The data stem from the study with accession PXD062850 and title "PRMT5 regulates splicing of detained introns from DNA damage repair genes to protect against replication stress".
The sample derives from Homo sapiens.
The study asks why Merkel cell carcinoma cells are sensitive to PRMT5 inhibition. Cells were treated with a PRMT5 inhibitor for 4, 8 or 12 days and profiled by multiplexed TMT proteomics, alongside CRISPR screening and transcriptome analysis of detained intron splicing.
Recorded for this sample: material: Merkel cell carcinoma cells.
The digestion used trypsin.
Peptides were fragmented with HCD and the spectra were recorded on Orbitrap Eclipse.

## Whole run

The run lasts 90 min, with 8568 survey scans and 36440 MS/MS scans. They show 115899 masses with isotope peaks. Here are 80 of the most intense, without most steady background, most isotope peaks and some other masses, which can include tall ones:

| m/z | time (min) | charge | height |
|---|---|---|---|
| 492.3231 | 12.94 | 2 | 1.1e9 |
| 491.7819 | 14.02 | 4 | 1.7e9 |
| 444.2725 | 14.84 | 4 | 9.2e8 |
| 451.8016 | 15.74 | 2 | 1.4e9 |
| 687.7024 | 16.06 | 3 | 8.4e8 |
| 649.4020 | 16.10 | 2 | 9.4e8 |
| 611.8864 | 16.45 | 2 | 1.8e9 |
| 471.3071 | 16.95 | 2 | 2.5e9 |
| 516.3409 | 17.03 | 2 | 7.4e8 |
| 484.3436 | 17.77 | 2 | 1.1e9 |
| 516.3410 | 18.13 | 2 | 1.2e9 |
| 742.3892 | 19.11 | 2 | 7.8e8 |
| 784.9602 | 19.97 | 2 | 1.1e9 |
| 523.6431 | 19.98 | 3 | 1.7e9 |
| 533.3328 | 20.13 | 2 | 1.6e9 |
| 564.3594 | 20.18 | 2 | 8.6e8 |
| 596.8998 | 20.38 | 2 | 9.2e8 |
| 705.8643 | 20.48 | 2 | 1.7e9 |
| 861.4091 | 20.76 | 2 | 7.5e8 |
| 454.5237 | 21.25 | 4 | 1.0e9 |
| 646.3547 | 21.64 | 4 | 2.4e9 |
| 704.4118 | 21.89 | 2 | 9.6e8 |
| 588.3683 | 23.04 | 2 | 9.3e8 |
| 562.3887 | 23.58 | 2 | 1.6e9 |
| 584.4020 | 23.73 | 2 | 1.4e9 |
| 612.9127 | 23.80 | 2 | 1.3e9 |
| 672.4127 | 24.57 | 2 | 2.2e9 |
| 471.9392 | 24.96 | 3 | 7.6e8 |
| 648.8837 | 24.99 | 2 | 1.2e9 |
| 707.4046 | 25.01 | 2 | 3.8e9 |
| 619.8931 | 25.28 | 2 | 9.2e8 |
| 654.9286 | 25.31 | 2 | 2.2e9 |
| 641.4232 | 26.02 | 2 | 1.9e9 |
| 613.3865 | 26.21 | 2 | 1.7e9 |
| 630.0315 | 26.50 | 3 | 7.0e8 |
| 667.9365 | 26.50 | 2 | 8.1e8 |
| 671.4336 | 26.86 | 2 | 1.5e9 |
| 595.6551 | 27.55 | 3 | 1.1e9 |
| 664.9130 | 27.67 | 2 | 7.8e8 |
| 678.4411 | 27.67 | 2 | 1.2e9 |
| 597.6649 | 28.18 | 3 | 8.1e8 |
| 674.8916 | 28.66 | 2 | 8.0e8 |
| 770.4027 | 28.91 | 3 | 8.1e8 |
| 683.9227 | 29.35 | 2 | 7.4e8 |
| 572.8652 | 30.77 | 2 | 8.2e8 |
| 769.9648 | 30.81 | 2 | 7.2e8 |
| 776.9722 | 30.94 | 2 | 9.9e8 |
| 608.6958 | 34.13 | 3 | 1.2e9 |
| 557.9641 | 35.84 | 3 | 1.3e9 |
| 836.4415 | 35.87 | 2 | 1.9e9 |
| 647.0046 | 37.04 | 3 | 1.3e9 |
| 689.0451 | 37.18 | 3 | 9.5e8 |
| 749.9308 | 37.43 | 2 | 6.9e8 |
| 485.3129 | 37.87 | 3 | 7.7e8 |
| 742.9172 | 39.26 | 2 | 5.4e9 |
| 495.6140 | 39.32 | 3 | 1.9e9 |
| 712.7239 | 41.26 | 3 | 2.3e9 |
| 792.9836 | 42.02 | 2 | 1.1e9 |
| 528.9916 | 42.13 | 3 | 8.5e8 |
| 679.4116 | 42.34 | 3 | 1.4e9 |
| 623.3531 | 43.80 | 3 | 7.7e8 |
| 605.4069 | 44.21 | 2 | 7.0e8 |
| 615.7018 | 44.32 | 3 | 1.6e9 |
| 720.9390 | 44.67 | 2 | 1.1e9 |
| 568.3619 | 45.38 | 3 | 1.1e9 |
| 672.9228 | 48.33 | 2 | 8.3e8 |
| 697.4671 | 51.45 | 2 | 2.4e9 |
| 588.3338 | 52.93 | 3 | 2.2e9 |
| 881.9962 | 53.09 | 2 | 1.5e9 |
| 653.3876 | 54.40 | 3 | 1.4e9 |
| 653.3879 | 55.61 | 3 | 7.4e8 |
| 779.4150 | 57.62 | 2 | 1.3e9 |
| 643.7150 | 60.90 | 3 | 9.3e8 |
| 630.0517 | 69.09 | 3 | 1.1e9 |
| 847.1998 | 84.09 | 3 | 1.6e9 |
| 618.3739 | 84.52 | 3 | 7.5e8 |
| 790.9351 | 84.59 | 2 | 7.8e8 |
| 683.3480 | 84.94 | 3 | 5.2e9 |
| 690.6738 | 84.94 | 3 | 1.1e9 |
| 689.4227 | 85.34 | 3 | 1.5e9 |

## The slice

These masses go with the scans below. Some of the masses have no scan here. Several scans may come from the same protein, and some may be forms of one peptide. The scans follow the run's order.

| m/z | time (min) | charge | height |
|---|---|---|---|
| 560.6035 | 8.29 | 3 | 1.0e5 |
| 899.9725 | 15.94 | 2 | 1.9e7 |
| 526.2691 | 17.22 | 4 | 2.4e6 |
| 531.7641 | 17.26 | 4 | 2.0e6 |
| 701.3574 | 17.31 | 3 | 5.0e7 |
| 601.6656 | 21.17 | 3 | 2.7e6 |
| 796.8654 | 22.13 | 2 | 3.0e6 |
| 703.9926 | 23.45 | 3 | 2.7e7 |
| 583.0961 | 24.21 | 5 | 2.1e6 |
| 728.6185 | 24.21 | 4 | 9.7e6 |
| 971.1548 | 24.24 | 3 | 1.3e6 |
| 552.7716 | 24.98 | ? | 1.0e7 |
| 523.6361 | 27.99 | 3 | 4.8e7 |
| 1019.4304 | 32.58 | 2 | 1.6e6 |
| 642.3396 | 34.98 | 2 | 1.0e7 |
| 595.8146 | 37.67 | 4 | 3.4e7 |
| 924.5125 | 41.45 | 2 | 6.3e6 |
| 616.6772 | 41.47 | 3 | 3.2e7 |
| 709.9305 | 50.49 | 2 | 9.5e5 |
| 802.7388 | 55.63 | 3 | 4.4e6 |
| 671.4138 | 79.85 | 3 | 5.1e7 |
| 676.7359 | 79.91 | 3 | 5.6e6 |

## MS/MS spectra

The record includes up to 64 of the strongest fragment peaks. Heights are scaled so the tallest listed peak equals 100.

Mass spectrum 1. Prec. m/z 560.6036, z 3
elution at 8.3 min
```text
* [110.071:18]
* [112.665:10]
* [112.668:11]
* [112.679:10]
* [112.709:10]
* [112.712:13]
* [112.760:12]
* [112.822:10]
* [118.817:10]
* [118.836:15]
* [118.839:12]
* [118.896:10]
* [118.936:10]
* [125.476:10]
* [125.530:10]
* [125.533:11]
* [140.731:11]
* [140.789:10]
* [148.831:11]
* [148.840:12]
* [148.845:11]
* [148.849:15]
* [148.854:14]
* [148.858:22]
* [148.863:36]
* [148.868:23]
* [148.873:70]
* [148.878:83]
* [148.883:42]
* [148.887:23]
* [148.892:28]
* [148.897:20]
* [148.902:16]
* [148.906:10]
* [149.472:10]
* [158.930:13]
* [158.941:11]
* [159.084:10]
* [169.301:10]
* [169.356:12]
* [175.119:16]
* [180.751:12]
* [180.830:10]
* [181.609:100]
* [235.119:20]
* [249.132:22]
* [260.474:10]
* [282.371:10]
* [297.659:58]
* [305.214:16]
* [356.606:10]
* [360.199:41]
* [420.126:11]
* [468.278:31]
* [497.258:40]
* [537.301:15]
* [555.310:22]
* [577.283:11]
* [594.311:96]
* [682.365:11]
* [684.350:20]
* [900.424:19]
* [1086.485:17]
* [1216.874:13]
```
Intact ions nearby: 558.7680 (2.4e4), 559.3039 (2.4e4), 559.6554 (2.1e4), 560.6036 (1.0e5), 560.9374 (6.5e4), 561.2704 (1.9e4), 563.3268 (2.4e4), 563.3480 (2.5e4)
Possible sequences: {"[TMTpro]-YSETDADPHNAR": 0.99}
Marked peaks:
```text
* [110.071:18] "Imm-H"
* [112.665:10] "?"
* [112.668:11] "?"
* [112.679:10] "?"
* [112.709:10] "?"
* [112.712:13] "?"
* [112.760:12] "?"
* [112.822:10] "?"
* [118.817:10] "?"
* [118.836:15] "?"
* [118.839:12] "?"
* [118.896:10] "?"
* [118.936:10] "?"
* [125.476:10] "?"
* [125.530:10] "?"
* [125.533:11] "?"
* [140.731:11] "?"
* [140.789:10] "?"
* [148.831:11] "?"
* [148.840:12] "?"
* [148.845:11] "?"
* [148.849:15] "?"
* [148.854:14] "?"
* [148.858:22] "?"
* [148.863:36] "?"
* [148.868:23] "?"
* [148.873:70] "?"
* [148.878:83] "?"
* [148.883:42] "?"
* [148.887:23] "?"
* [148.892:28] "?"
* [148.897:20] "?"
* [148.902:16] "?"
* [148.906:10] "?"
* [149.472:10] "?"
* [158.930:13] "?"
* [158.941:11] "?"
* [159.084:10] "?"
* [169.301:10] "?"
* [169.356:12] "?"
* [175.119:16] "y1"
* [180.751:12] "?"
* [180.830:10] "?"
* [181.609:100] "?"
* [235.119:20] "?"
* [249.132:22] "y4++"
* [260.474:10] "?"
* [282.371:10] "?"
* [297.659:58] "y5++"
* [305.214:16] "whole tag"
* [356.606:10] "?"
* [360.199:41] "y3"
* [420.126:11] "?"
* [468.278:31] "b1"
* [497.258:40] "y4"
* [537.301:15] "b2-H2O"
* [555.310:22] "b2"
* [577.283:11] "y5-NH3"
* [594.311:96] "y5"
* [682.365:11] "?"
* [684.350:20] "b3"
* [900.424:19] "b5"
* [1086.485:17] "b7"
* [1216.874:13] "?"
```

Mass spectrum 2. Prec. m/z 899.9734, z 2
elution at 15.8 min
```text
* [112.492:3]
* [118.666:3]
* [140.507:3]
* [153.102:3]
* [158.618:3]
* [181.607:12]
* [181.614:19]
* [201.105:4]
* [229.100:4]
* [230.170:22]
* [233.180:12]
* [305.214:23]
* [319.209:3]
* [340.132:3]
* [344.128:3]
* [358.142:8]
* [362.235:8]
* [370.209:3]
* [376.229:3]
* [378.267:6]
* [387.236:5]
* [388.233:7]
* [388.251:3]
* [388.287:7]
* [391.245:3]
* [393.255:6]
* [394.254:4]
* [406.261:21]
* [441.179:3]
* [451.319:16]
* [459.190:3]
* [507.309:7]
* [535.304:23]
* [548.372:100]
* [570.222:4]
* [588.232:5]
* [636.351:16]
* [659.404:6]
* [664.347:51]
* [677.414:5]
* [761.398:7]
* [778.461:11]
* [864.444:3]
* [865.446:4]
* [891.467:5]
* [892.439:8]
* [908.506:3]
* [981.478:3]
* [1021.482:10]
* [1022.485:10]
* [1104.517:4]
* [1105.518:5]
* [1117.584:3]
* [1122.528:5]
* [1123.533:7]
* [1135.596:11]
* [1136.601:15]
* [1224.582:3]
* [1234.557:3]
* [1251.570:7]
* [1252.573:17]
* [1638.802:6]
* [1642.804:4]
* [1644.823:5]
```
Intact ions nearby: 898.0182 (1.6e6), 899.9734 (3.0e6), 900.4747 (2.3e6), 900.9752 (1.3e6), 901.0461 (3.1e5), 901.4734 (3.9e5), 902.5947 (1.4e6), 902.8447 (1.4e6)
Possible sequences: {"[TMTpro]-TEEPMETEPK[TMTpro]": 0.99}
Marked peaks:
```text
* [112.492:3] "?"
* [118.666:3] "?"
* [140.507:3] "?"
* [153.102:3] "?"
* [158.618:3] "?"
* [181.607:12] "?"
* [181.614:19] "?"
* [201.105:4] "PM-CO internal"
* [229.100:4] "PM internal"
* [230.170:22] "?"
* [233.180:12] "?"
* [305.214:23] "whole tag"
* [319.209:3] "?"
* [340.132:3] "EPM-H2O internal"
* [344.128:3] "?"
* [358.142:8] "EPM internal"
* [362.235:8] "?"
* [370.209:3] "?"
* [376.229:3] "?"
* [378.267:6] "a1"
* [387.236:5] "?"
* [388.233:7] "?"
* [388.251:3] "?"
* [388.287:7] "?"
* [391.245:3] "?"
* [393.255:6] "?"
* [394.254:4] "?"
* [406.261:21] "b1"
* [441.179:3] "?"
* [451.319:16] "y1"
* [459.190:3] "PMET internal"
* [507.309:7] "a2"
* [535.304:23] "b2"
* [548.372:100] "y2"
* [570.222:4] "?"
* [588.232:5] "PMETE internal"
* [636.351:16] "a3"
* [659.404:6] "y3-H2O"
* [664.347:51] "b3"
* [677.414:5] "y3"
* [761.398:7] "b4"
* [778.461:11] "y4"
* [864.444:3] "a5"
* [865.446:4] "?"
* [891.467:5] "precursor-NH3++"
* [892.439:8] "b5"
* [908.506:3] "?"
* [981.478:3] "?"
* [1021.482:10] "b6"
* [1022.485:10] "b6 iso1"
* [1104.517:4] "b7-H2O"
* [1105.518:5] "b7-H2O iso1"
* [1117.584:3] "y7-H2O"
* [1122.528:5] "b7"
* [1123.533:7] "b7 iso1"
* [1135.596:11] "y7"
* [1136.601:15] "y7 iso1"
* [1224.582:3] "?"
* [1234.557:3] "?"
* [1251.570:7] "b8"
* [1252.573:17] "?"
* [1638.802:6] "?"
* [1642.804:4] "?"
* [1644.823:5] "?"
```

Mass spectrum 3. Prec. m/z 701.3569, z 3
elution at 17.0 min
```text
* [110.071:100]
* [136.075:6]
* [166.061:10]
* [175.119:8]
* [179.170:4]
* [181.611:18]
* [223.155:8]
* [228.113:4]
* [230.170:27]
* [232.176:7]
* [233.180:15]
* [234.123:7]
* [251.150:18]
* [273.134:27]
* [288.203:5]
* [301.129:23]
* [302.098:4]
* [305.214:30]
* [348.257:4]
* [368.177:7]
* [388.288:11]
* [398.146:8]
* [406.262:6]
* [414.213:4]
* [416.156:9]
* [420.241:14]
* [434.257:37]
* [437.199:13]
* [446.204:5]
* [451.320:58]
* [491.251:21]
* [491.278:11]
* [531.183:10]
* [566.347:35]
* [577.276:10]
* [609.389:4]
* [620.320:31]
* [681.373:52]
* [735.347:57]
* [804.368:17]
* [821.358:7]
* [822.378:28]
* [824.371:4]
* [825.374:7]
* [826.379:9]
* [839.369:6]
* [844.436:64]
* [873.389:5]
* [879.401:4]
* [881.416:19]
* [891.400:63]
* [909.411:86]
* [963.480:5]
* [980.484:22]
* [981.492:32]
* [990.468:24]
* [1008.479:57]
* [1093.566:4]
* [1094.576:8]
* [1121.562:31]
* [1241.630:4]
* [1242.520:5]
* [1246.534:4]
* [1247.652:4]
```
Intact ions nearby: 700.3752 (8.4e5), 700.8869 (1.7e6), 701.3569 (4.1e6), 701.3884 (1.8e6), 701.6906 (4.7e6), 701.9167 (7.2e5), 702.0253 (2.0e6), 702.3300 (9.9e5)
Possible sequences: {"[TMTpro]-EGEDSSVIHYDDK[TMTpro]": 0.99}
Marked peaks:
```text
* [110.071:100] "Imm-H"
* [136.075:6] "Imm-Y"
* [166.061:10] "?"
* [175.119:8] "?"
* [179.170:4] "?"
* [181.611:18] "?"
* [223.155:8] "IH-CO internal"
* [228.113:4] "?"
* [230.170:27] "?"
* [232.176:7] "?"
* [233.180:15] "?"
* [234.123:7] "?"
* [251.150:18] "IH internal"
* [273.134:27] "HY-CO internal"
* [288.203:5] "?"
* [301.129:23] "HY internal"
* [302.098:4] "GED internal"
* [305.214:30] "whole tag"
* [348.257:4] "?"
* [368.177:7] "?"
* [388.288:11] "?"
* [398.146:8] "?"
* [406.262:6] "a1"
* [414.213:4] "y4-NH3++"
* [416.156:9] "HYD internal"
* [420.241:14] "?"
* [434.257:37] "b1"
* [437.199:13] "?"
* [446.204:5] "?"
* [451.320:58] "y1"
* [491.251:21] "y5++"
* [491.278:11] "b2"
* [531.183:10] "HYDD internal"
* [566.347:35] "y2"
* [577.276:10] "?"
* [609.389:4] "?"
* [620.320:31] "b3"
* [681.373:52] "y3"
* [735.347:57] "b4"
* [804.368:17] "b5-H2O"
* [821.358:7] "?"
* [822.378:28] "b5"
* [824.371:4] "?"
* [825.374:7] "?"
* [826.379:9] "b12++"
* [839.369:6] "?"
* [844.436:64] "y4"
* [873.389:5] "?"
* [879.401:4] "?"
* [881.416:19] "a6"
* [891.400:63] "b6-H2O"
* [909.411:86] "b6"
* [963.480:5] "y5-H2O"
* [980.484:22] "a7"
* [981.492:32] "y5"
* [990.468:24] "b7-H2O"
* [1008.479:57] "b7"
* [1093.566:4] "a8"
* [1094.576:8] "y6"
* [1121.562:31] "b8"
* [1241.630:4] "?"
* [1242.520:5] "?"
* [1246.534:4] "?"
* [1247.652:4] "?"
```

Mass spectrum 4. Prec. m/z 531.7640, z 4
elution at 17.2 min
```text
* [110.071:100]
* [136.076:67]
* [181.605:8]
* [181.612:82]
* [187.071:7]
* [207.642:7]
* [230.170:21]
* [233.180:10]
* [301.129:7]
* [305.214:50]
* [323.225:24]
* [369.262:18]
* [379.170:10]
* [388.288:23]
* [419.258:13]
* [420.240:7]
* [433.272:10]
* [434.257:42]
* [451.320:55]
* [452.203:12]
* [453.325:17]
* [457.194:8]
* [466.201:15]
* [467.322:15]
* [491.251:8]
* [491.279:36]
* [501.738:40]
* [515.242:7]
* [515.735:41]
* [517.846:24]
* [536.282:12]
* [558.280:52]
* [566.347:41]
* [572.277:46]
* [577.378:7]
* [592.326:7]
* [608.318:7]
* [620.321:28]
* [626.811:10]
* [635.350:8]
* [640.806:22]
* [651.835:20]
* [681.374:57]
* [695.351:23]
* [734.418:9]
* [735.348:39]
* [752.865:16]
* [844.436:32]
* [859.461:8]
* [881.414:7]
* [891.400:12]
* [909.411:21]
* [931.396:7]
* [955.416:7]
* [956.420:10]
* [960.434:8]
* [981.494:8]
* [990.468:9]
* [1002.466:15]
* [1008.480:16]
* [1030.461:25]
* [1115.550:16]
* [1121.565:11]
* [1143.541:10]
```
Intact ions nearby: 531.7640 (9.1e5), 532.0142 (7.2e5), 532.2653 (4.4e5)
Possible sequences: unidentified

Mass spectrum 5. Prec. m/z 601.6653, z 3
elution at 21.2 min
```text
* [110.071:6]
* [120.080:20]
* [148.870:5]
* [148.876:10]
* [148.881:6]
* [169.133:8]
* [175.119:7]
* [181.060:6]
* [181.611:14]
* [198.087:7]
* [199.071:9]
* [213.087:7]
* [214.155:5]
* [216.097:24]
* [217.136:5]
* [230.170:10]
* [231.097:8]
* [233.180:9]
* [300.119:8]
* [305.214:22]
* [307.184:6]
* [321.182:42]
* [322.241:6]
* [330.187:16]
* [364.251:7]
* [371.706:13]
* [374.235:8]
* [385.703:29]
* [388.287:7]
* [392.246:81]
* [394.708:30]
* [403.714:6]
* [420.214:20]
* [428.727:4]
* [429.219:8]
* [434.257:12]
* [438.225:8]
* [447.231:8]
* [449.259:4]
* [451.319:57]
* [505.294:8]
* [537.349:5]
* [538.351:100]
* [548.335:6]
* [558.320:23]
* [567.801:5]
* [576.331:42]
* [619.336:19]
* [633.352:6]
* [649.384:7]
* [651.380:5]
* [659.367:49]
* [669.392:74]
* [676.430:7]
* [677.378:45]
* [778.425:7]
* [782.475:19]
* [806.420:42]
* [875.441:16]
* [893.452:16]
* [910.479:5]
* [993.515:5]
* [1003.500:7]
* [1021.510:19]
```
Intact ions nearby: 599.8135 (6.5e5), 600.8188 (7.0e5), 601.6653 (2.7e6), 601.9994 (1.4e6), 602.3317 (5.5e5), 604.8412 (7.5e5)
Possible sequences: {"[TMTpro]-SPSTESQLMSK[TMTpro]": 0.99}
Marked peaks:
```text
* [110.071:6] "?"
* [120.080:20] "?"
* [148.870:5] "?"
* [148.876:10] "?"
* [148.881:6] "?"
* [169.133:8] "?"
* [175.119:7] "?"
* [181.060:6] "?"
* [181.611:14] "?"
* [198.087:7] "SQ-H2O internal"
* [199.071:9] "?"
* [213.087:7] "TE-H2O internal"
* [214.155:5] "?"
* [216.097:24] "SQ internal"
* [217.136:5] "?"
* [230.170:10] "?"
* [231.097:8] "TE internal"
* [233.180:9] "?"
* [300.119:8] "?"
* [305.214:22] "whole tag"
* [307.184:6] "?"
* [321.182:42] "?"
* [322.241:6] "?"
* [330.187:16] "?"
* [364.251:7] "a1"
* [371.706:13] "?"
* [374.235:8] "?"
* [385.703:29] "?"
* [388.287:7] "?"
* [392.246:81] "b1"
* [394.708:30] "?"
* [403.714:6] "?"
* [420.214:20] "?"
* [428.727:4] "?"
* [429.219:8] "?"
* [434.257:12] "?"
* [438.225:8] "?"
* [447.231:8] "?"
* [449.259:4] "?"
* [451.319:57] "y1"
* [505.294:8] "?"
* [537.349:5] "?"
* [538.351:100] "y2"
* [548.335:6] "a3"
* [558.320:23] "b3-H2O"
* [567.801:5] "?"
* [576.331:42] "b3"
* [619.336:19] "?"
* [633.352:6] "?"
* [649.384:7] "a4"
* [651.380:5] "y3-H2O"
* [659.367:49] "b4-H2O"
* [669.392:74] "y3"
* [676.430:7] "?"
* [677.378:45] "b4"
* [778.425:7] "a5"
* [782.475:19] "y4"
* [806.420:42] "b5"
* [875.441:16] "b6-H2O"
* [893.452:16] "b6"
* [910.479:5] "?"
* [993.515:5] "a7"
* [1003.500:7] "b7-H2O"
* [1021.510:19] "b7"
```

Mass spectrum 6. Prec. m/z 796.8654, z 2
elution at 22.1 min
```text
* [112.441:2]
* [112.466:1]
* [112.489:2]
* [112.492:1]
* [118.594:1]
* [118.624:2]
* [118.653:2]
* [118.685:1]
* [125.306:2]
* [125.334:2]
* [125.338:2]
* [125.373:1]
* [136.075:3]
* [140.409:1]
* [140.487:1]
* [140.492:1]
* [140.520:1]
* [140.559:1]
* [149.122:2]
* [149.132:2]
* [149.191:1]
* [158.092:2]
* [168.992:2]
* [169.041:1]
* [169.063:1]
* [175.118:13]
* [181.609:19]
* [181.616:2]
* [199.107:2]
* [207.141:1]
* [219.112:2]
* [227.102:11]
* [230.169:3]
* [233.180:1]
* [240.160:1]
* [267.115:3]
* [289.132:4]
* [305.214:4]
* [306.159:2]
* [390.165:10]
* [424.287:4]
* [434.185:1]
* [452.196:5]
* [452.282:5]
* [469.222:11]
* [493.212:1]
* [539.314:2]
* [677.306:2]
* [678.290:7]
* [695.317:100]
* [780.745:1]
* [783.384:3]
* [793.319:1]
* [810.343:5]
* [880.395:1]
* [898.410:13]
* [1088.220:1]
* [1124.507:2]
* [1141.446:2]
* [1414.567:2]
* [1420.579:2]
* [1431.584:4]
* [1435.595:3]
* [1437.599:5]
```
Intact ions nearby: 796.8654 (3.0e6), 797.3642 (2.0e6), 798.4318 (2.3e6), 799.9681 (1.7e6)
Possible sequences: {"[TMTpro]-FSEDDPEYMR": 0.99}
Marked peaks:
```text
* [112.441:2] "?"
* [112.466:1] "?"
* [112.489:2] "?"
* [112.492:1] "?"
* [118.594:1] "?"
* [118.624:2] "?"
* [118.653:2] "?"
* [118.685:1] "?"
* [125.306:2] "?"
* [125.334:2] "?"
* [125.338:2] "?"
* [125.373:1] "?"
* [136.075:3] "Imm-Y"
* [140.409:1] "?"
* [140.487:1] "?"
* [140.492:1] "?"
* [140.520:1] "?"
* [140.559:1] "?"
* [149.122:2] "?"
* [149.132:2] "?"
* [149.191:1] "?"
* [158.092:2] "y1-NH3"
* [168.992:2] "?"
* [169.041:1] "?"
* [169.063:1] "?"
* [175.118:13] "y1"
* [181.609:19] "?"
* [181.616:2] "?"
* [199.107:2] "PE-CO internal"
* [207.141:1] "?"
* [219.112:2] "?"
* [227.102:11] "PE internal"
* [230.169:3] "?"
* [233.180:1] "?"
* [240.160:1] "?"
* [267.115:3] "?"
* [289.132:4] "y2-NH3"
* [305.214:4] "whole tag"
* [306.159:2] "y2"
* [390.165:10] "PEY internal"
* [424.287:4] "a1"
* [434.185:1] "?"
* [452.196:5] "y3-NH3"
* [452.282:5] "b1"
* [469.222:11] "y3"
* [493.212:1] "?"
* [539.314:2] "b2"
* [677.306:2] "y5-H2O"
* [678.290:7] "y5-NH3"
* [695.317:100] "y5"
* [780.745:1] "?"
* [783.384:3] "b4"
* [793.319:1] "y6-NH3"
* [810.343:5] "y6"
* [880.395:1] "b5-H2O"
* [898.410:13] "b5"
* [1088.220:1] "?"
* [1124.507:2] "b7"
* [1141.446:2] "y9"
* [1414.567:2] "?"
* [1420.579:2] "?"
* [1431.584:4] "?"
* [1435.595:3] "?"
* [1437.599:5] "?"
```

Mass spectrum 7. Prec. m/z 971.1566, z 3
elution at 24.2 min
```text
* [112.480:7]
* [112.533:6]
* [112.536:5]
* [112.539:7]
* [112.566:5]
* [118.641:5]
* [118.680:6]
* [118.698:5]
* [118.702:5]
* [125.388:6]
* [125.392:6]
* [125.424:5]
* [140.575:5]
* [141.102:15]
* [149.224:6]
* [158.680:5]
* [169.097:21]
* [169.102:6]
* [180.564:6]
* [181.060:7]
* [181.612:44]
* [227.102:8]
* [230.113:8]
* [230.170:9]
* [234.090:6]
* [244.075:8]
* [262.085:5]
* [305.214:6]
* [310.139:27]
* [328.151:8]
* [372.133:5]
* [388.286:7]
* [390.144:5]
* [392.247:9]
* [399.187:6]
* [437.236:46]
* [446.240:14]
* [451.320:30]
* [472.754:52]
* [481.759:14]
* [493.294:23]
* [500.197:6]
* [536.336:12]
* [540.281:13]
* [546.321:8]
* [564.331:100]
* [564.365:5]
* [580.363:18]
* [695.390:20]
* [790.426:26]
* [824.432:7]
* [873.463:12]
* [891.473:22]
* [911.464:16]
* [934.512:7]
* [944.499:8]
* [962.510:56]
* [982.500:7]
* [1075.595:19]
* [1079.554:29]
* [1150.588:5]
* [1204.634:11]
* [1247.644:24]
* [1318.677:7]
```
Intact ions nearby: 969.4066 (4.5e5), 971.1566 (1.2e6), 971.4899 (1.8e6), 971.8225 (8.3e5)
Possible sequences: {"[TMTpro]-STAPETAIEC[Carbamidomethyl]TQAPAPASEDEK[TMTpro]": 0.99}
Marked peaks:
```text
* [112.480:7] "?"
* [112.533:6] "?"
* [112.536:5] "?"
* [112.539:7] "?"
* [112.566:5] "?"
* [118.641:5] "?"
* [118.680:6] "?"
* [118.698:5] "?"
* [118.702:5] "?"
* [125.388:6] "?"
* [125.392:6] "?"
* [125.424:5] "?"
* [140.575:5] "?"
* [141.102:15] "AP-CO internal"
* [149.224:6] "?"
* [158.680:5] "?"
* [169.097:21] "AP internal"
* [169.102:6] "?"
* [180.564:6] "?"
* [181.060:7] "?"
* [181.612:44] "?"
* [227.102:8] "PE internal"
* [230.113:8] "TQ internal"
* [230.170:9] "?"
* [234.090:6] "C[Carbamidomethyl]T-CO internal"
* [244.075:8] "C[Carbamidomethyl]T-H2O internal"
* [262.085:5] "C[Carbamidomethyl]T internal"
* [305.214:6] "whole tag"
* [310.139:27] "PET-H2O internal"
* [328.151:8] "PET internal"
* [372.133:5] "C[Carbamidomethyl]TQ-H2O internal"
* [388.286:7] "?"
* [390.144:5] "C[Carbamidomethyl]TQ internal"
* [392.247:9] "b1"
* [399.187:6] "TAPE internal"
* [437.236:46] "?"
* [446.240:14] "?"
* [451.320:30] "y1"
* [472.754:52] "?"
* [481.759:14] "?"
* [493.294:23] "b2"
* [500.197:6] "PASED internal"
* [536.336:12] "a3"
* [540.281:13] "y7++"
* [546.321:8] "b3-H2O"
* [564.331:100] "b3"
* [564.365:5] "?"
* [580.363:18] "y2"
* [695.390:20] "y3"
* [790.426:26] "b5"
* [824.432:7] "y4"
* [873.463:12] "b6-H2O"
* [891.473:22] "b6"
* [911.464:16] "y5"
* [934.512:7] "a7"
* [944.499:8] "b7-H2O"
* [962.510:56] "b7"
* [982.500:7] "y6"
* [1075.595:19] "b8"
* [1079.554:29] "y7"
* [1150.588:5] "y8"
* [1204.634:11] "b9"
* [1247.644:24] "y9"
* [1318.677:7] "y10"
```

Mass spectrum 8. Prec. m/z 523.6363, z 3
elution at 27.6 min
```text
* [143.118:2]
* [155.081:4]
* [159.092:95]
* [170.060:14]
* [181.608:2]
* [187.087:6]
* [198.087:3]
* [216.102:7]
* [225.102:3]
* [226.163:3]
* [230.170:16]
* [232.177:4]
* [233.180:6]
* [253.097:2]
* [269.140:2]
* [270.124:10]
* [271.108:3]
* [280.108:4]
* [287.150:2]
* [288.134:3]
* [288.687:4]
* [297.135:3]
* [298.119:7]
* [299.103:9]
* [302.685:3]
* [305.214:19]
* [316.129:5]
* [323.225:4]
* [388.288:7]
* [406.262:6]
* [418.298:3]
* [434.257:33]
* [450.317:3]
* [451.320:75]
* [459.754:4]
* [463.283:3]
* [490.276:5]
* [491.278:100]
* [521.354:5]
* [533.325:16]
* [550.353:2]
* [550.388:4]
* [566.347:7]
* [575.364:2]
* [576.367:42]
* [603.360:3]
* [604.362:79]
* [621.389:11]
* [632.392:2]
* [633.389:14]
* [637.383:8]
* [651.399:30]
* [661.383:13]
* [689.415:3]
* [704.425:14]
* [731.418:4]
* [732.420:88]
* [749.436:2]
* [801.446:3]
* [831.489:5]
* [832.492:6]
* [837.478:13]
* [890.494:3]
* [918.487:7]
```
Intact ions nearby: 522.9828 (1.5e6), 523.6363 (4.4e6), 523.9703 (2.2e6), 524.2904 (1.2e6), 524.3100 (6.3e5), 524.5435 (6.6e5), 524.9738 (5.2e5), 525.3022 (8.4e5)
Possible sequences: {"[TMTpro]-EGIQWEAK[TMTpro]": 0.99}
Marked peaks:
```text
* [143.118:2] "?"
* [155.081:4] "?"
* [159.092:95] "Imm-W"
* [170.060:14] "?"
* [181.608:2] "?"
* [187.087:6] "?"
* [198.087:3] "?"
* [216.102:7] "?"
* [225.102:3] "?"
* [226.163:3] "y1++"
* [230.170:16] "?"
* [232.177:4] "?"
* [233.180:6] "?"
* [253.097:2] "?"
* [269.140:2] "?"
* [270.124:10] "?"
* [271.108:3] "?"
* [280.108:4] "?"
* [287.150:2] "?"
* [288.134:3] "WE-CO internal"
* [288.687:4] "?"
* [297.135:3] "?"
* [298.119:7] "WE-H2O internal"
* [299.103:9] "?"
* [302.685:3] "?"
* [305.214:19] "whole tag"
* [316.129:5] "WE internal"
* [323.225:4] "?"
* [388.288:7] "?"
* [406.262:6] "a1"
* [418.298:3] "?"
* [434.257:33] "b1"
* [450.317:3] "?"
* [451.320:75] "y1"
* [459.754:4] "?"
* [463.283:3] "a2"
* [490.276:5] "?"
* [491.278:100] "b2"
* [521.354:5] "?"
* [533.325:16] "?"
* [550.353:2] "?"
* [550.388:4] "?"
* [566.347:7] "?"
* [575.364:2] "?"
* [576.367:42] "a3"
* [603.360:3] "?"
* [604.362:79] "b3"
* [621.389:11] "?"
* [632.392:2] "?"
* [633.389:14] "y3-H2O"
* [637.383:8] "?"
* [651.399:30] "y3"
* [661.383:13] "?"
* [689.415:3] "?"
* [704.425:14] "a4"
* [731.418:4] "?"
* [732.420:88] "b4"
* [749.436:2] "?"
* [801.446:3] "?"
* [831.489:5] "?"
* [832.492:6] "?"
* [837.478:13] "y4"
* [890.494:3] "?"
* [918.487:7] "?"
```

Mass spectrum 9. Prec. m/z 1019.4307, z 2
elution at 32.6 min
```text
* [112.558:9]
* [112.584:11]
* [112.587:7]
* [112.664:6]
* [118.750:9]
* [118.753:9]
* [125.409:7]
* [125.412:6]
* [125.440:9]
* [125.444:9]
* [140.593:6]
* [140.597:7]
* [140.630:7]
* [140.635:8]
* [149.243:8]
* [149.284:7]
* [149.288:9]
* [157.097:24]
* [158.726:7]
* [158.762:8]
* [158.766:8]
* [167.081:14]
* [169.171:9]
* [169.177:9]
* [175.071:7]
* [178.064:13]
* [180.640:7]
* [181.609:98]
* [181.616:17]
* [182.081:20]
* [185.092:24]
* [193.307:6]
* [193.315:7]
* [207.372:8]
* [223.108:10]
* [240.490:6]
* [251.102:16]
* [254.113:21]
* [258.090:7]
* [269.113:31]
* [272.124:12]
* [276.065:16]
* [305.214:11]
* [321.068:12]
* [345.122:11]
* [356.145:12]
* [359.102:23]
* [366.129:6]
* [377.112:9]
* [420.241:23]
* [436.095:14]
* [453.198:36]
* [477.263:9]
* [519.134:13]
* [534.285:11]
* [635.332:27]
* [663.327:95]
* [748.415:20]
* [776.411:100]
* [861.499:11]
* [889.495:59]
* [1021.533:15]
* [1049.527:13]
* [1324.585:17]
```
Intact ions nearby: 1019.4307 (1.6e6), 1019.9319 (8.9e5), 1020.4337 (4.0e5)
Possible sequences: {"[TMTpro]-DGGELLC[Carbamidomethyl]C[Carbamidomethyl]DTC[Carbamidomethyl]PSSY": 0.99}
Marked peaks:
```text
* [112.558:9] "?"
* [112.584:11] "?"
* [112.587:7] "?"
* [112.664:6] "?"
* [118.750:9] "?"
* [118.753:9] "?"
* [125.409:7] "?"
* [125.412:6] "?"
* [125.440:9] "?"
* [125.444:9] "?"
* [140.593:6] "?"
* [140.597:7] "?"
* [140.630:7] "?"
* [140.635:8] "?"
* [149.243:8] "?"
* [149.284:7] "?"
* [149.288:9] "?"
* [157.097:24] "PS-CO internal"
* [158.726:7] "?"
* [158.762:8] "?"
* [158.766:8] "?"
* [167.081:14] "PS-H2O internal"
* [169.171:9] "?"
* [169.177:9] "?"
* [175.071:7] "SS internal"
* [178.064:13] "?"
* [180.640:7] "?"
* [181.609:98] "?"
* [181.616:17] "?"
* [182.081:20] "y1"
* [185.092:24] "PS internal"
* [193.307:6] "?"
* [193.315:7] "?"
* [207.372:8] "?"
* [223.108:10] "?"
* [240.490:6] "?"
* [251.102:16] "y2-H2O"
* [254.113:21] "PSS-H2O internal"
* [258.090:7] "C[Carbamidomethyl]P internal"
* [269.113:31] "y2"
* [272.124:12] "PSS internal"
* [276.065:16] "C[Carbamidomethyl]D internal"
* [305.214:11] "whole tag"
* [321.068:12] "C[Carbamidomethyl]C[Carbamidomethyl] internal"
* [345.122:11] "C[Carbamidomethyl]PS internal"
* [356.145:12] "y3"
* [359.102:23] "C[Carbamidomethyl]DT-H2O internal"
* [366.129:6] "?"
* [377.112:9] "C[Carbamidomethyl]DT internal"
* [420.241:23] "b1"
* [436.095:14] "C[Carbamidomethyl]C[Carbamidomethyl]D internal"
* [453.198:36] "y4"
* [477.263:9] "b2"
* [519.134:13] "?"
* [534.285:11] "b3"
* [635.332:27] "a4"
* [663.327:95] "b4"
* [748.415:20] "a5"
* [776.411:100] "b5"
* [861.499:11] "a6"
* [889.495:59] "b6"
* [1021.533:15] "a7"
* [1049.527:13] "b7"
* [1324.585:17] "b9"
```

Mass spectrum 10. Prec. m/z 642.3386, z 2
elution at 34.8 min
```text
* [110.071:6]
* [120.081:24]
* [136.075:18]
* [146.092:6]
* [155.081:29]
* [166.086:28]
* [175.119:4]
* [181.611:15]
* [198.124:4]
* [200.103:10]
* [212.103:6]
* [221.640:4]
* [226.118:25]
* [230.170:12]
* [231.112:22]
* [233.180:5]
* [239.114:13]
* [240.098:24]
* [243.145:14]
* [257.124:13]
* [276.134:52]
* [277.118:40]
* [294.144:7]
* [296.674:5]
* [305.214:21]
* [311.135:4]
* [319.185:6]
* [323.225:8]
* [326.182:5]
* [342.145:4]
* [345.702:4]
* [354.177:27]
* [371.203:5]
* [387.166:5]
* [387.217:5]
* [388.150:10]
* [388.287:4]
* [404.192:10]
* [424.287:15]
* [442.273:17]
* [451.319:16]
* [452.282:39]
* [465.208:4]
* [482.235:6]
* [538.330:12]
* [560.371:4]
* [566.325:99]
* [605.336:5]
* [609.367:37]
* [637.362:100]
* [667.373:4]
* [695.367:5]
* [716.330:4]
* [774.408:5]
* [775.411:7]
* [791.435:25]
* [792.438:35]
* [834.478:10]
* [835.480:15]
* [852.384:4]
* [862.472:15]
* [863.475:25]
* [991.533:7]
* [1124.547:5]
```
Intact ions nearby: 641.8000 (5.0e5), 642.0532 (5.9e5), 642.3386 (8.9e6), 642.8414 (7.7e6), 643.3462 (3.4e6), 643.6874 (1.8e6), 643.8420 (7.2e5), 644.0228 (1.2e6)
Possible sequences: {"[TMTpro]-FNAPGAQQF": 0.99}
Marked peaks:
```text
* [110.071:6] "?"
* [120.081:24] "Imm-F"
* [136.075:18] "?"
* [146.092:6] "?"
* [155.081:29] "PG internal"
* [166.086:28] "y1"
* [175.119:4] "?"
* [181.611:15] "?"
* [198.124:4] "?"
* [200.103:10] "AQ internal"
* [212.103:6] "?"
* [221.640:4] "?"
* [226.118:25] "APG internal"
* [230.170:12] "?"
* [231.112:22] "?"
* [233.180:5] "?"
* [239.114:13] "?"
* [240.098:24] "?"
* [243.145:14] "?"
* [257.124:13] "QQ internal"
* [276.134:52] "y2-H2O"
* [277.118:40] "y2-NH3"
* [294.144:7] "y2"
* [296.674:5] "?"
* [305.214:21] "whole tag"
* [311.135:4] "?"
* [319.185:6] "?"
* [323.225:8] "?"
* [326.182:5] "?"
* [342.145:4] "?"
* [345.702:4] "?"
* [354.177:27] "PGAQ internal"
* [371.203:5] "?"
* [387.166:5] "?"
* [387.217:5] "?"
* [388.150:10] "?"
* [388.287:4] "?"
* [404.192:10] "y3-H2O"
* [424.287:15] "a1"
* [442.273:17] "?"
* [451.319:16] "?"
* [452.282:39] "b1"
* [465.208:4] "?"
* [482.235:6] "PGAQQ internal"
* [538.330:12] "a2"
* [560.371:4] "?"
* [566.325:99] "b2"
* [605.336:5] "?"
* [609.367:37] "a3"
* [637.362:100] "b3"
* [667.373:4] "?"
* [695.367:5] "?"
* [716.330:4] "?"
* [774.408:5] "b5-NH3"
* [775.411:7] "?"
* [791.435:25] "b5"
* [792.438:35] "?"
* [834.478:10] "a6"
* [835.480:15] "?"
* [852.384:4] "?"
* [862.472:15] "b6"
* [863.475:25] "?"
* [991.533:7] "?"
* [1124.547:5] "?"
```

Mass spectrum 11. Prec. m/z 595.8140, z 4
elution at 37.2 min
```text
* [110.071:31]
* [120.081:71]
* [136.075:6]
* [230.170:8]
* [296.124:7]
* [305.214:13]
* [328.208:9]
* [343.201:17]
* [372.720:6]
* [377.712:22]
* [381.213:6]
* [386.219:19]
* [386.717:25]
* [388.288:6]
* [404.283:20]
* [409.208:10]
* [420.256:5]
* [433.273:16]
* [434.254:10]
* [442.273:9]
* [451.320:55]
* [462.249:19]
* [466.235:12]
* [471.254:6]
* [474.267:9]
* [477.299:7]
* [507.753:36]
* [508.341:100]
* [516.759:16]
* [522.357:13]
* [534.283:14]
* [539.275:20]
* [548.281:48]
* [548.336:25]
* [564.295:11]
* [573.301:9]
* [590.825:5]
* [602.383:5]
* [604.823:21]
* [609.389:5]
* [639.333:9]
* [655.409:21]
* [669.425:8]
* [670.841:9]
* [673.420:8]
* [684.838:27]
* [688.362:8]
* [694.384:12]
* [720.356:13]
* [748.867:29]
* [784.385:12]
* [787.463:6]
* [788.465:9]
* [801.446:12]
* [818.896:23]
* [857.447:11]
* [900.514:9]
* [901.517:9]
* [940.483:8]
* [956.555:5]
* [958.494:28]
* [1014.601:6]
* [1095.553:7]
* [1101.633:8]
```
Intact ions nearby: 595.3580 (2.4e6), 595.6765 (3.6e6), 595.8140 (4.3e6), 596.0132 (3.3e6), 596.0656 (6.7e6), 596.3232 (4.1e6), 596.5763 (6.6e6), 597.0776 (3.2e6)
Possible sequences: {"[TMTpro]-QFNYTHIC[Carbamidomethyl]AGASAFGK[TMTpro]": 0.99}
Marked peaks:
```text
* [110.071:31] "Imm-H"
* [120.081:71] "Imm-F"
* [136.075:6] "Imm-Y"
* [230.170:8] "?"
* [296.124:7] "?"
* [305.214:13] "whole tag"
* [328.208:9] "y3++"
* [343.201:17] "?"
* [372.720:6] "?"
* [377.712:22] "?"
* [381.213:6] "?"
* [386.219:19] "?"
* [386.717:25] "?"
* [388.288:6] "?"
* [404.283:20] "?"
* [409.208:10] "?"
* [420.256:5] "?"
* [433.273:16] "b1"
* [434.254:10] "?"
* [442.273:9] "?"
* [451.320:55] "y1"
* [462.249:19] "?"
* [466.235:12] "?"
* [471.254:6] "?"
* [474.267:9] "?"
* [477.299:7] "?"
* [507.753:36] "?"
* [508.341:100] "y2"
* [516.759:16] "?"
* [522.357:13] "?"
* [534.283:14] "?"
* [539.275:20] "b6-H2O++"
* [548.281:48] "b6++"
* [548.336:25] "?"
* [564.295:11] "?"
* [573.301:9] "?"
* [590.825:5] "?"
* [602.383:5] "?"
* [604.823:21] "b7++"
* [609.389:5] "?"
* [639.333:9] "?"
* [655.409:21] "y3"
* [669.425:8] "?"
* [670.841:9] "?"
* [673.420:8] "?"
* [684.838:27] "b8++"
* [688.362:8] "?"
* [694.384:12] "b3"
* [720.356:13] "b9++"
* [748.867:29] "b10++"
* [784.385:12] "b11++"
* [787.463:6] "?"
* [788.465:9] "?"
* [801.446:12] "?"
* [818.896:23] "b12-H2O++"
* [857.447:11] "b4"
* [900.514:9] "?"
* [901.517:9] "?"
* [940.483:8] "b5-H2O"
* [956.555:5] "?"
* [958.494:28] "b5"
* [1014.601:6] "?"
* [1095.553:7] "b6"
* [1101.633:8] "?"
```

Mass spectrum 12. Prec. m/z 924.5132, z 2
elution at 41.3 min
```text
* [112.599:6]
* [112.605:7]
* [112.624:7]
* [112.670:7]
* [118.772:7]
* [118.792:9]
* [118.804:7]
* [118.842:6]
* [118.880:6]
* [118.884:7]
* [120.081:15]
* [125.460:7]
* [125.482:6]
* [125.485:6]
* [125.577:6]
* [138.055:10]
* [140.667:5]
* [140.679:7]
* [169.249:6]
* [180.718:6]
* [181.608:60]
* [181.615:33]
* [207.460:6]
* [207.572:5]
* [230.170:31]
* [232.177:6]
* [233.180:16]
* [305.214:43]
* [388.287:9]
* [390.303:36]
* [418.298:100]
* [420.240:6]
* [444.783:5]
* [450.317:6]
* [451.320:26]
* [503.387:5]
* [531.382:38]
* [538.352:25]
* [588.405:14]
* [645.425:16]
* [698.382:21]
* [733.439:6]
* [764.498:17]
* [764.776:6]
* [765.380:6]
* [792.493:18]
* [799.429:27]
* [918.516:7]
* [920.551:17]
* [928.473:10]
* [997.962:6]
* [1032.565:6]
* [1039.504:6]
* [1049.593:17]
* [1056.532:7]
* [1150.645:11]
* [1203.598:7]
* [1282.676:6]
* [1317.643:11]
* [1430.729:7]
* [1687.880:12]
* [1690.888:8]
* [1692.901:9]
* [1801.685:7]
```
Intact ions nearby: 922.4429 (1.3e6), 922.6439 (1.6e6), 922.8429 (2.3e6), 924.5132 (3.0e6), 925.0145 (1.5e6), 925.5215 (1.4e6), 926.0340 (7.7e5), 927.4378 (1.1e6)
Possible sequences: {"[TMTpro]-LLGGFQETC[Carbamidomethyl]SK[TMTpro]": 0.99}
Marked peaks:
```text
* [112.599:6] "?"
* [112.605:7] "?"
* [112.624:7] "?"
* [112.670:7] "?"
* [118.772:7] "?"
* [118.792:9] "?"
* [118.804:7] "?"
* [118.842:6] "?"
* [118.880:6] "?"
* [118.884:7] "?"
* [120.081:15] "Imm-F"
* [125.460:7] "?"
* [125.482:6] "?"
* [125.485:6] "?"
* [125.577:6] "?"
* [138.055:10] "?"
* [140.667:5] "?"
* [140.679:7] "?"
* [169.249:6] "?"
* [180.718:6] "?"
* [181.608:60] "?"
* [181.615:33] "?"
* [207.460:6] "?"
* [207.572:5] "?"
* [230.170:31] "?"
* [232.177:6] "?"
* [233.180:16] "?"
* [305.214:43] "whole tag"
* [388.287:9] "?"
* [390.303:36] "a1"
* [418.298:100] "b1"
* [420.240:6] "?"
* [444.783:5] "?"
* [450.317:6] "?"
* [451.320:26] "y1"
* [503.387:5] "a2"
* [531.382:38] "b2"
* [538.352:25] "y2"
* [588.405:14] "b3"
* [645.425:16] "b4"
* [698.382:21] "y3"
* [733.439:6] "?"
* [764.498:17] "a5"
* [764.776:6] "?"
* [765.380:6] "?"
* [792.493:18] "b5"
* [799.429:27] "y4"
* [918.516:7] "?"
* [920.551:17] "b6"
* [928.473:10] "y5"
* [997.962:6] "?"
* [1032.565:6] "b7-NH3"
* [1039.504:6] "y6-NH3"
* [1049.593:17] "b7"
* [1056.532:7] "y6"
* [1150.645:11] "b8"
* [1203.598:7] "y7"
* [1282.676:6] "?"
* [1317.643:11] "y9"
* [1430.729:7] "y10"
* [1687.880:12] "?"
* [1690.888:8] "?"
* [1692.901:9] "?"
* [1801.685:7] "?"
```

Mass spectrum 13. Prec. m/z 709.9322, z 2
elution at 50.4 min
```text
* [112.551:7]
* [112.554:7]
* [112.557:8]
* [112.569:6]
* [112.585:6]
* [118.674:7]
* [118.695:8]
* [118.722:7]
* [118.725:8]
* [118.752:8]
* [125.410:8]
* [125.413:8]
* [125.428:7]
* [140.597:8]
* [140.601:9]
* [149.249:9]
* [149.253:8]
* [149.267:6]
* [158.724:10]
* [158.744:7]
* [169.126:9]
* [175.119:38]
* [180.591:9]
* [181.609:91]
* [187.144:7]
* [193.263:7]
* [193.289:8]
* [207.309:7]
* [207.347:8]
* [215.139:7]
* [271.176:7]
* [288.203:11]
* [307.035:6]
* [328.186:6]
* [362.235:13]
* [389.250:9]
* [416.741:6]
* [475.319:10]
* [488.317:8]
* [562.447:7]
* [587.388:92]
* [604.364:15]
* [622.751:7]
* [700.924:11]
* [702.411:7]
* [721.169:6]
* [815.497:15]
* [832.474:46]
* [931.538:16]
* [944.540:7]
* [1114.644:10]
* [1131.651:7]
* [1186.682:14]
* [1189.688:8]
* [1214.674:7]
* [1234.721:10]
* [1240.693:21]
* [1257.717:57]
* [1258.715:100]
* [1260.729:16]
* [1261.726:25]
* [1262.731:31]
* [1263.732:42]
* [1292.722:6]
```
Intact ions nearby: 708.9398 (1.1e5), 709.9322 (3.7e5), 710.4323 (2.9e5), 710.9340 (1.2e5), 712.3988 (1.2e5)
Possible sequences: {"[TMTpro]-GLELDVVTIR": 0.99}
Marked peaks:
```text
* [112.551:7] "?"
* [112.554:7] "?"
* [112.557:8] "?"
* [112.569:6] "?"
* [112.585:6] "?"
* [118.674:7] "?"
* [118.695:8] "?"
* [118.722:7] "?"
* [118.725:8] "?"
* [118.752:8] "?"
* [125.410:8] "?"
* [125.413:8] "?"
* [125.428:7] "?"
* [140.597:8] "?"
* [140.601:9] "?"
* [149.249:9] "?"
* [149.253:8] "?"
* [149.267:6] "?"
* [158.724:10] "?"
* [158.744:7] "?"
* [169.126:9] "?"
* [175.119:38] "y1"
* [180.591:9] "?"
* [181.609:91] "?"
* [187.144:7] "?"
* [193.263:7] "?"
* [193.289:8] "?"
* [207.309:7] "?"
* [207.347:8] "?"
* [215.139:7] "?"
* [271.176:7] "y2-NH3"
* [288.203:11] "y2"
* [307.035:6] "?"
* [328.186:6] "LDV internal"
* [362.235:13] "b1"
* [389.250:9] "y3"
* [416.741:6] "?"
* [475.319:10] "b2"
* [488.317:8] "y4"
* [562.447:7] "?"
* [587.388:92] "y5"
* [604.364:15] "b3"
* [622.751:7] "?"
* [700.924:11] "precursor-H2O++"
* [702.411:7] "y6"
* [721.169:6] "?"
* [815.497:15] "y7"
* [832.474:46] "b5"
* [931.538:16] "b6"
* [944.540:7] "y8"
* [1114.644:10] "?"
* [1131.651:7] "b8"
* [1186.682:14] "?"
* [1189.688:8] "?"
* [1214.674:7] "?"
* [1234.721:10] "?"
* [1240.693:21] "?"
* [1257.717:57] "?"
* [1258.715:100] "?"
* [1260.729:16] "?"
* [1261.726:25] "?"
* [1262.731:31] "?"
* [1263.732:42] "?"
* [1292.722:6] "?"
```

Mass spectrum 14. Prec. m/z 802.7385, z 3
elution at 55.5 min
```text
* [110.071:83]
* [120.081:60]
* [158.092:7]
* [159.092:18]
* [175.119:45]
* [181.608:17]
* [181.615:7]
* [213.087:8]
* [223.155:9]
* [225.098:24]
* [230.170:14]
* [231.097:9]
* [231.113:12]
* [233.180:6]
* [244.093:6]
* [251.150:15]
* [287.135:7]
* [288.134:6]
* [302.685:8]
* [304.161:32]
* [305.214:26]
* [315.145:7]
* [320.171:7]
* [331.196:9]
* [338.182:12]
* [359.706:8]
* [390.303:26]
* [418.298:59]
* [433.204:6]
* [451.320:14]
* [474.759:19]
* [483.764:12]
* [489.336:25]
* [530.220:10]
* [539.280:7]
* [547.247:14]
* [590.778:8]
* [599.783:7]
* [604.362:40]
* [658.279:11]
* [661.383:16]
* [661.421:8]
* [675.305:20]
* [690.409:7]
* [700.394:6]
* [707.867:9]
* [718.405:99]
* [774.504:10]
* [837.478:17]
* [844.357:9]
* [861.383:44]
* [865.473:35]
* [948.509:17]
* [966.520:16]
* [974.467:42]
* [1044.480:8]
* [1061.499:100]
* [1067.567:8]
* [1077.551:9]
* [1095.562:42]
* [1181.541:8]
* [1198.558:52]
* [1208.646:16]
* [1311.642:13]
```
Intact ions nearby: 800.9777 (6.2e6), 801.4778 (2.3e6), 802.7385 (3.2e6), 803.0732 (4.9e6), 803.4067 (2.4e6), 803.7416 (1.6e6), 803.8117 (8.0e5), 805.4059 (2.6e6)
Possible sequences: {"[TMTpro]-IADGGFTELHSLWQNEER": 0.99}
Marked peaks:
```text
* [110.071:83] "Imm-H"
* [120.081:60] "Imm-F"
* [158.092:7] "y1-NH3"
* [159.092:18] "Imm-W"
* [175.119:45] "y1"
* [181.608:17] "?"
* [181.615:7] "?"
* [213.087:8] "TE-H2O internal"
* [223.155:9] "LH-CO internal"
* [225.098:24] "HS internal"
* [230.170:14] "?"
* [231.097:9] "TE internal"
* [231.113:12] "?"
* [233.180:6] "?"
* [244.093:6] "NE internal"
* [251.150:15] "LH internal"
* [287.135:7] "y2-NH3"
* [288.134:6] "?"
* [302.685:8] "?"
* [304.161:32] "y2"
* [305.214:26] "whole tag"
* [315.145:7] "WQ internal"
* [320.171:7] "LHS-H2O internal"
* [331.196:9] "?"
* [338.182:12] "LHS internal"
* [359.706:8] "?"
* [390.303:26] "a1"
* [418.298:59] "b1"
* [433.204:6] "y3"
* [451.320:14] "?"
* [474.759:19] "?"
* [483.764:12] "?"
* [489.336:25] "b2"
* [530.220:10] "y4-NH3"
* [539.280:7] "?"
* [547.247:14] "y4"
* [590.778:8] "y9-H2O++"
* [599.783:7] "y9++"
* [604.362:40] "b3"
* [658.279:11] "y5-NH3"
* [661.383:16] "b4"
* [661.421:8] "?"
* [675.305:20] "y5"
* [690.409:7] "a5"
* [700.394:6] "b5-H2O"
* [707.867:9] "b11-H2O++"
* [718.405:99] "b5"
* [774.504:10] "?"
* [837.478:17] "a6"
* [844.357:9] "y6-NH3"
* [861.383:44] "y6"
* [865.473:35] "b6"
* [948.509:17] "b7-H2O"
* [966.520:16] "b7"
* [974.467:42] "y7"
* [1044.480:8] "y8-NH3"
* [1061.499:100] "y8"
* [1067.567:8] "a8"
* [1077.551:9] "b8-H2O"
* [1095.562:42] "b8"
* [1181.541:8] "y9-NH3"
* [1198.558:52] "y9"
* [1208.646:16] "b9"
* [1311.642:13] "y10"
```

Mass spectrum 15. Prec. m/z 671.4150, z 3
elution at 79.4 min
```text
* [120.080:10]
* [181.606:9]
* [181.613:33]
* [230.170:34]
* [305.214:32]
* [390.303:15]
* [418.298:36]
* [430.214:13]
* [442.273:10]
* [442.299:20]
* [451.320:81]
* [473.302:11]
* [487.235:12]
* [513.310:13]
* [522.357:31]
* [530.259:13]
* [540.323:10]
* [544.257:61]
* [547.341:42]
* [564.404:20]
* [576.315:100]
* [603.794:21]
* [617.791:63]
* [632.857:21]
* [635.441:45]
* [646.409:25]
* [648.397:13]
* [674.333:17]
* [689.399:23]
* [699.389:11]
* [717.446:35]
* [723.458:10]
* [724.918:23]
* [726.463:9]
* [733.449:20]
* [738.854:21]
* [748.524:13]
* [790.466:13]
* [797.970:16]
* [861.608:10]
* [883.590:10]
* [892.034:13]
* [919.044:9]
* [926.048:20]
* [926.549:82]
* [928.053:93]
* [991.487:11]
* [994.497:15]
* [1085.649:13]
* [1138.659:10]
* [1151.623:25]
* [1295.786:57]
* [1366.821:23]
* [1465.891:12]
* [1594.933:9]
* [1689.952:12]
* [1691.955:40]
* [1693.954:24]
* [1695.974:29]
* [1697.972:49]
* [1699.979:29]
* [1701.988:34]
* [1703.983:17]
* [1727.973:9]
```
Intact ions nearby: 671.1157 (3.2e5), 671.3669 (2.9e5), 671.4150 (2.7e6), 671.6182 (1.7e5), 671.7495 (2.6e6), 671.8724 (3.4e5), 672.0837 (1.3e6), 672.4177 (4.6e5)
Possible sequences: {"[TMTpro]-LEVAPISDIIAIK[TMTpro] and a sodium ion in place of a proton (+21.982 Da), position not fixed by the fragments": 0.90}
Marked peaks:
```text
* [120.080:10] "?"
* [181.606:9] "?"
* [181.613:33] "?"
* [230.170:34] "?"
* [305.214:32] "whole tag"
* [390.303:15] "a1"
* [418.298:36] "b1"
* [430.214:13] "?"
* [442.273:10] "?"
* [442.299:20] "?"
* [451.320:81] "y1"
* [473.302:11] "?"
* [487.235:12] "?"
* [513.310:13] "?"
* [522.357:31] "?"
* [530.259:13] "?"
* [540.323:10] "?"
* [544.257:61] "?"
* [547.341:42] "b2"
* [564.404:20] "y2"
* [576.315:100] "?"
* [603.794:21] "?"
* [617.791:63] "?"
* [632.857:21] "?"
* [635.441:45] "y3"
* [646.409:25] "b3"
* [648.397:13] "y9++"
* [674.333:17] "?"
* [689.399:23] "?"
* [699.389:11] "?"
* [717.446:35] "b4"
* [723.458:10] "?"
* [724.918:23] "?"
* [726.463:9] "?"
* [733.449:20] "y11++"
* [738.854:21] "?"
* [748.524:13] "y4"
* [790.466:13] "?"
* [797.970:16] "y12++"
* [861.608:10] "y5"
* [883.590:10] "?"
* [892.034:13] "?"
* [919.044:9] "?"
* [926.048:20] "?"
* [926.549:82] "?"
* [928.053:93] "?"
* [991.487:11] "?"
* [994.497:15] "?"
* [1085.649:13] "y7"
* [1138.659:10] "?"
* [1151.623:25] "b8"
* [1295.786:57] "y9"
* [1366.821:23] "y10"
* [1465.891:12] "y11"
* [1594.933:9] "y12"
* [1689.952:12] "?"
* [1691.955:40] "?"
* [1693.954:24] "?"
* [1695.974:29] "?"
* [1697.972:49] "?"
* [1699.979:29] "?"
* [1701.988:34] "?"
* [1703.983:17] "?"
* [1727.973:9] "?"
```

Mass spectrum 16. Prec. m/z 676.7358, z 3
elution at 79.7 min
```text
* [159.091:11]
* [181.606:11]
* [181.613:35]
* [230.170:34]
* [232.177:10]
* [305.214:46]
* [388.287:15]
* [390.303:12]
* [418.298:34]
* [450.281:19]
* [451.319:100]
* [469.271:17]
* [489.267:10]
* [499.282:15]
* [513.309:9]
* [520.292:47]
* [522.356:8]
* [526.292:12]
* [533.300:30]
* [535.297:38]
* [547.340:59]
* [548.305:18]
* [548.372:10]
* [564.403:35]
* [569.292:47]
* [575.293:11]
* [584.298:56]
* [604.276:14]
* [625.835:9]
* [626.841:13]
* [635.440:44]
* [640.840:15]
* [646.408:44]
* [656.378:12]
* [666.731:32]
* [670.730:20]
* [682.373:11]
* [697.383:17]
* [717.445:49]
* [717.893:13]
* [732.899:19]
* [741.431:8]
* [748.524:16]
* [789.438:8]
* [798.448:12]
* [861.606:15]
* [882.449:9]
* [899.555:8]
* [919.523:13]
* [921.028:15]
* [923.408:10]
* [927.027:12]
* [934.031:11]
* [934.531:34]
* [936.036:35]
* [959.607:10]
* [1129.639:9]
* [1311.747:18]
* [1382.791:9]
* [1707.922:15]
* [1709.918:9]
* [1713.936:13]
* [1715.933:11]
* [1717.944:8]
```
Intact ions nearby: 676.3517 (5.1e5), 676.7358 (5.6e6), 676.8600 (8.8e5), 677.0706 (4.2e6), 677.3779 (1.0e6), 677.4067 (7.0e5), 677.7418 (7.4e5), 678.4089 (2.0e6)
Possible sequences: no confident match

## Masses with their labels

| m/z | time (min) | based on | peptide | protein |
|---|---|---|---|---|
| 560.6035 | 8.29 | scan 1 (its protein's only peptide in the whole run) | [TMTpro]-YSETDADPHNAR | SCD5 (rests on one peptide) |
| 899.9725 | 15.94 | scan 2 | [TMTpro]-TEEPMETEPK[TMTpro] | CHD4 |
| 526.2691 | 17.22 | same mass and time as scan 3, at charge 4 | [TMTpro]-EGEDSSVIHYDDK[TMTpro] | CHD4 |
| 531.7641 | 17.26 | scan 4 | unassigned | - |
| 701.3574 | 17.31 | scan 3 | [TMTpro]-EGEDSSVIHYDDK[TMTpro] | CHD4 |
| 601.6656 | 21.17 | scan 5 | [TMTpro]-SPSTESQLMSK[TMTpro] | ADD2 |
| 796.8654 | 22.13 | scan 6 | [TMTpro]-FSEDDPEYMR | ADD2 |
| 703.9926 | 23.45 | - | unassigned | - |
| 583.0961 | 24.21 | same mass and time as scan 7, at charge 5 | [TMTpro]-STAPETAIEC[Carbamidomethyl]TQAPAPASEDEK[TMTpro] | CHD4 |
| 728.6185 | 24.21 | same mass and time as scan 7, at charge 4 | [TMTpro]-STAPETAIEC[Carbamidomethyl]TQAPAPASEDEK[TMTpro] | CHD4 |
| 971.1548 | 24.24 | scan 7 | [TMTpro]-STAPETAIEC[Carbamidomethyl]TQAPAPASEDEK[TMTpro] | CHD4 |
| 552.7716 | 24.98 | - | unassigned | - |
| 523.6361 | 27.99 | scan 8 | [TMTpro]-EGIQWEAK[TMTpro] | CHD4 |
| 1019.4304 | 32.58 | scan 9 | [TMTpro]-DGGELLC[Carbamidomethyl]C[Carbamidomethyl]DTC[Carbamidomethyl]PSSY | CHD4 |
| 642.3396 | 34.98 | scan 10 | [TMTpro]-FNAPGAQQF | CHD4 (or a close relative) |
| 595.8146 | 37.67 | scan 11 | [TMTpro]-QFNYTHIC[Carbamidomethyl]AGASAFGK[TMTpro] | ETFA |
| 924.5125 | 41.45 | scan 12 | [TMTpro]-LLGGFQETC[Carbamidomethyl]SK[TMTpro] | GNL3 |
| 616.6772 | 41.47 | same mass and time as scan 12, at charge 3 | [TMTpro]-LLGGFQETC[Carbamidomethyl]SK[TMTpro] | GNL3 |
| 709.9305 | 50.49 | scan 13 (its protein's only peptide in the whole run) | [TMTpro]-GLELDVVTIR | CENPF (rests on one peptide) |
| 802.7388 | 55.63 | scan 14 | [TMTpro]-IADGGFTELHSLWQNEER | CHD4 |
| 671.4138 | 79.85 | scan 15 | [TMTpro]-LEVAPISDIIAIK[TMTpro] plus a sodium ion in place of a proton (+21.982 Da), site not determined | ETFA |
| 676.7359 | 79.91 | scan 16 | unassigned | - |

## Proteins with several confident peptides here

- Scans 2, 3, 7, 8, 9, 10 and 14: 7 peptides of Chromodomain-helicase-DNA-binding protein 4 (CHD4, Q14839). These scans cover residues 417-424, 457-471, 1112-1120, 1240-1252, 1585-1606, 1627-1636 and 1700-1717 of its 1912 residues. 1 of the peptides could also come from a close relative.
- Scans 5 and 6: 2 peptides of Beta-adducin (ADD2, P35612). These scans cover residues 24-33 and 530-540 of its 726 residues.
- Scans 11 and 15: 2 peptides of Electron transfer flavoprotein subunit alpha, mitochondrial (ETFA, P13804). These scans cover residues 102-117 and 127-139 of its 333 residues.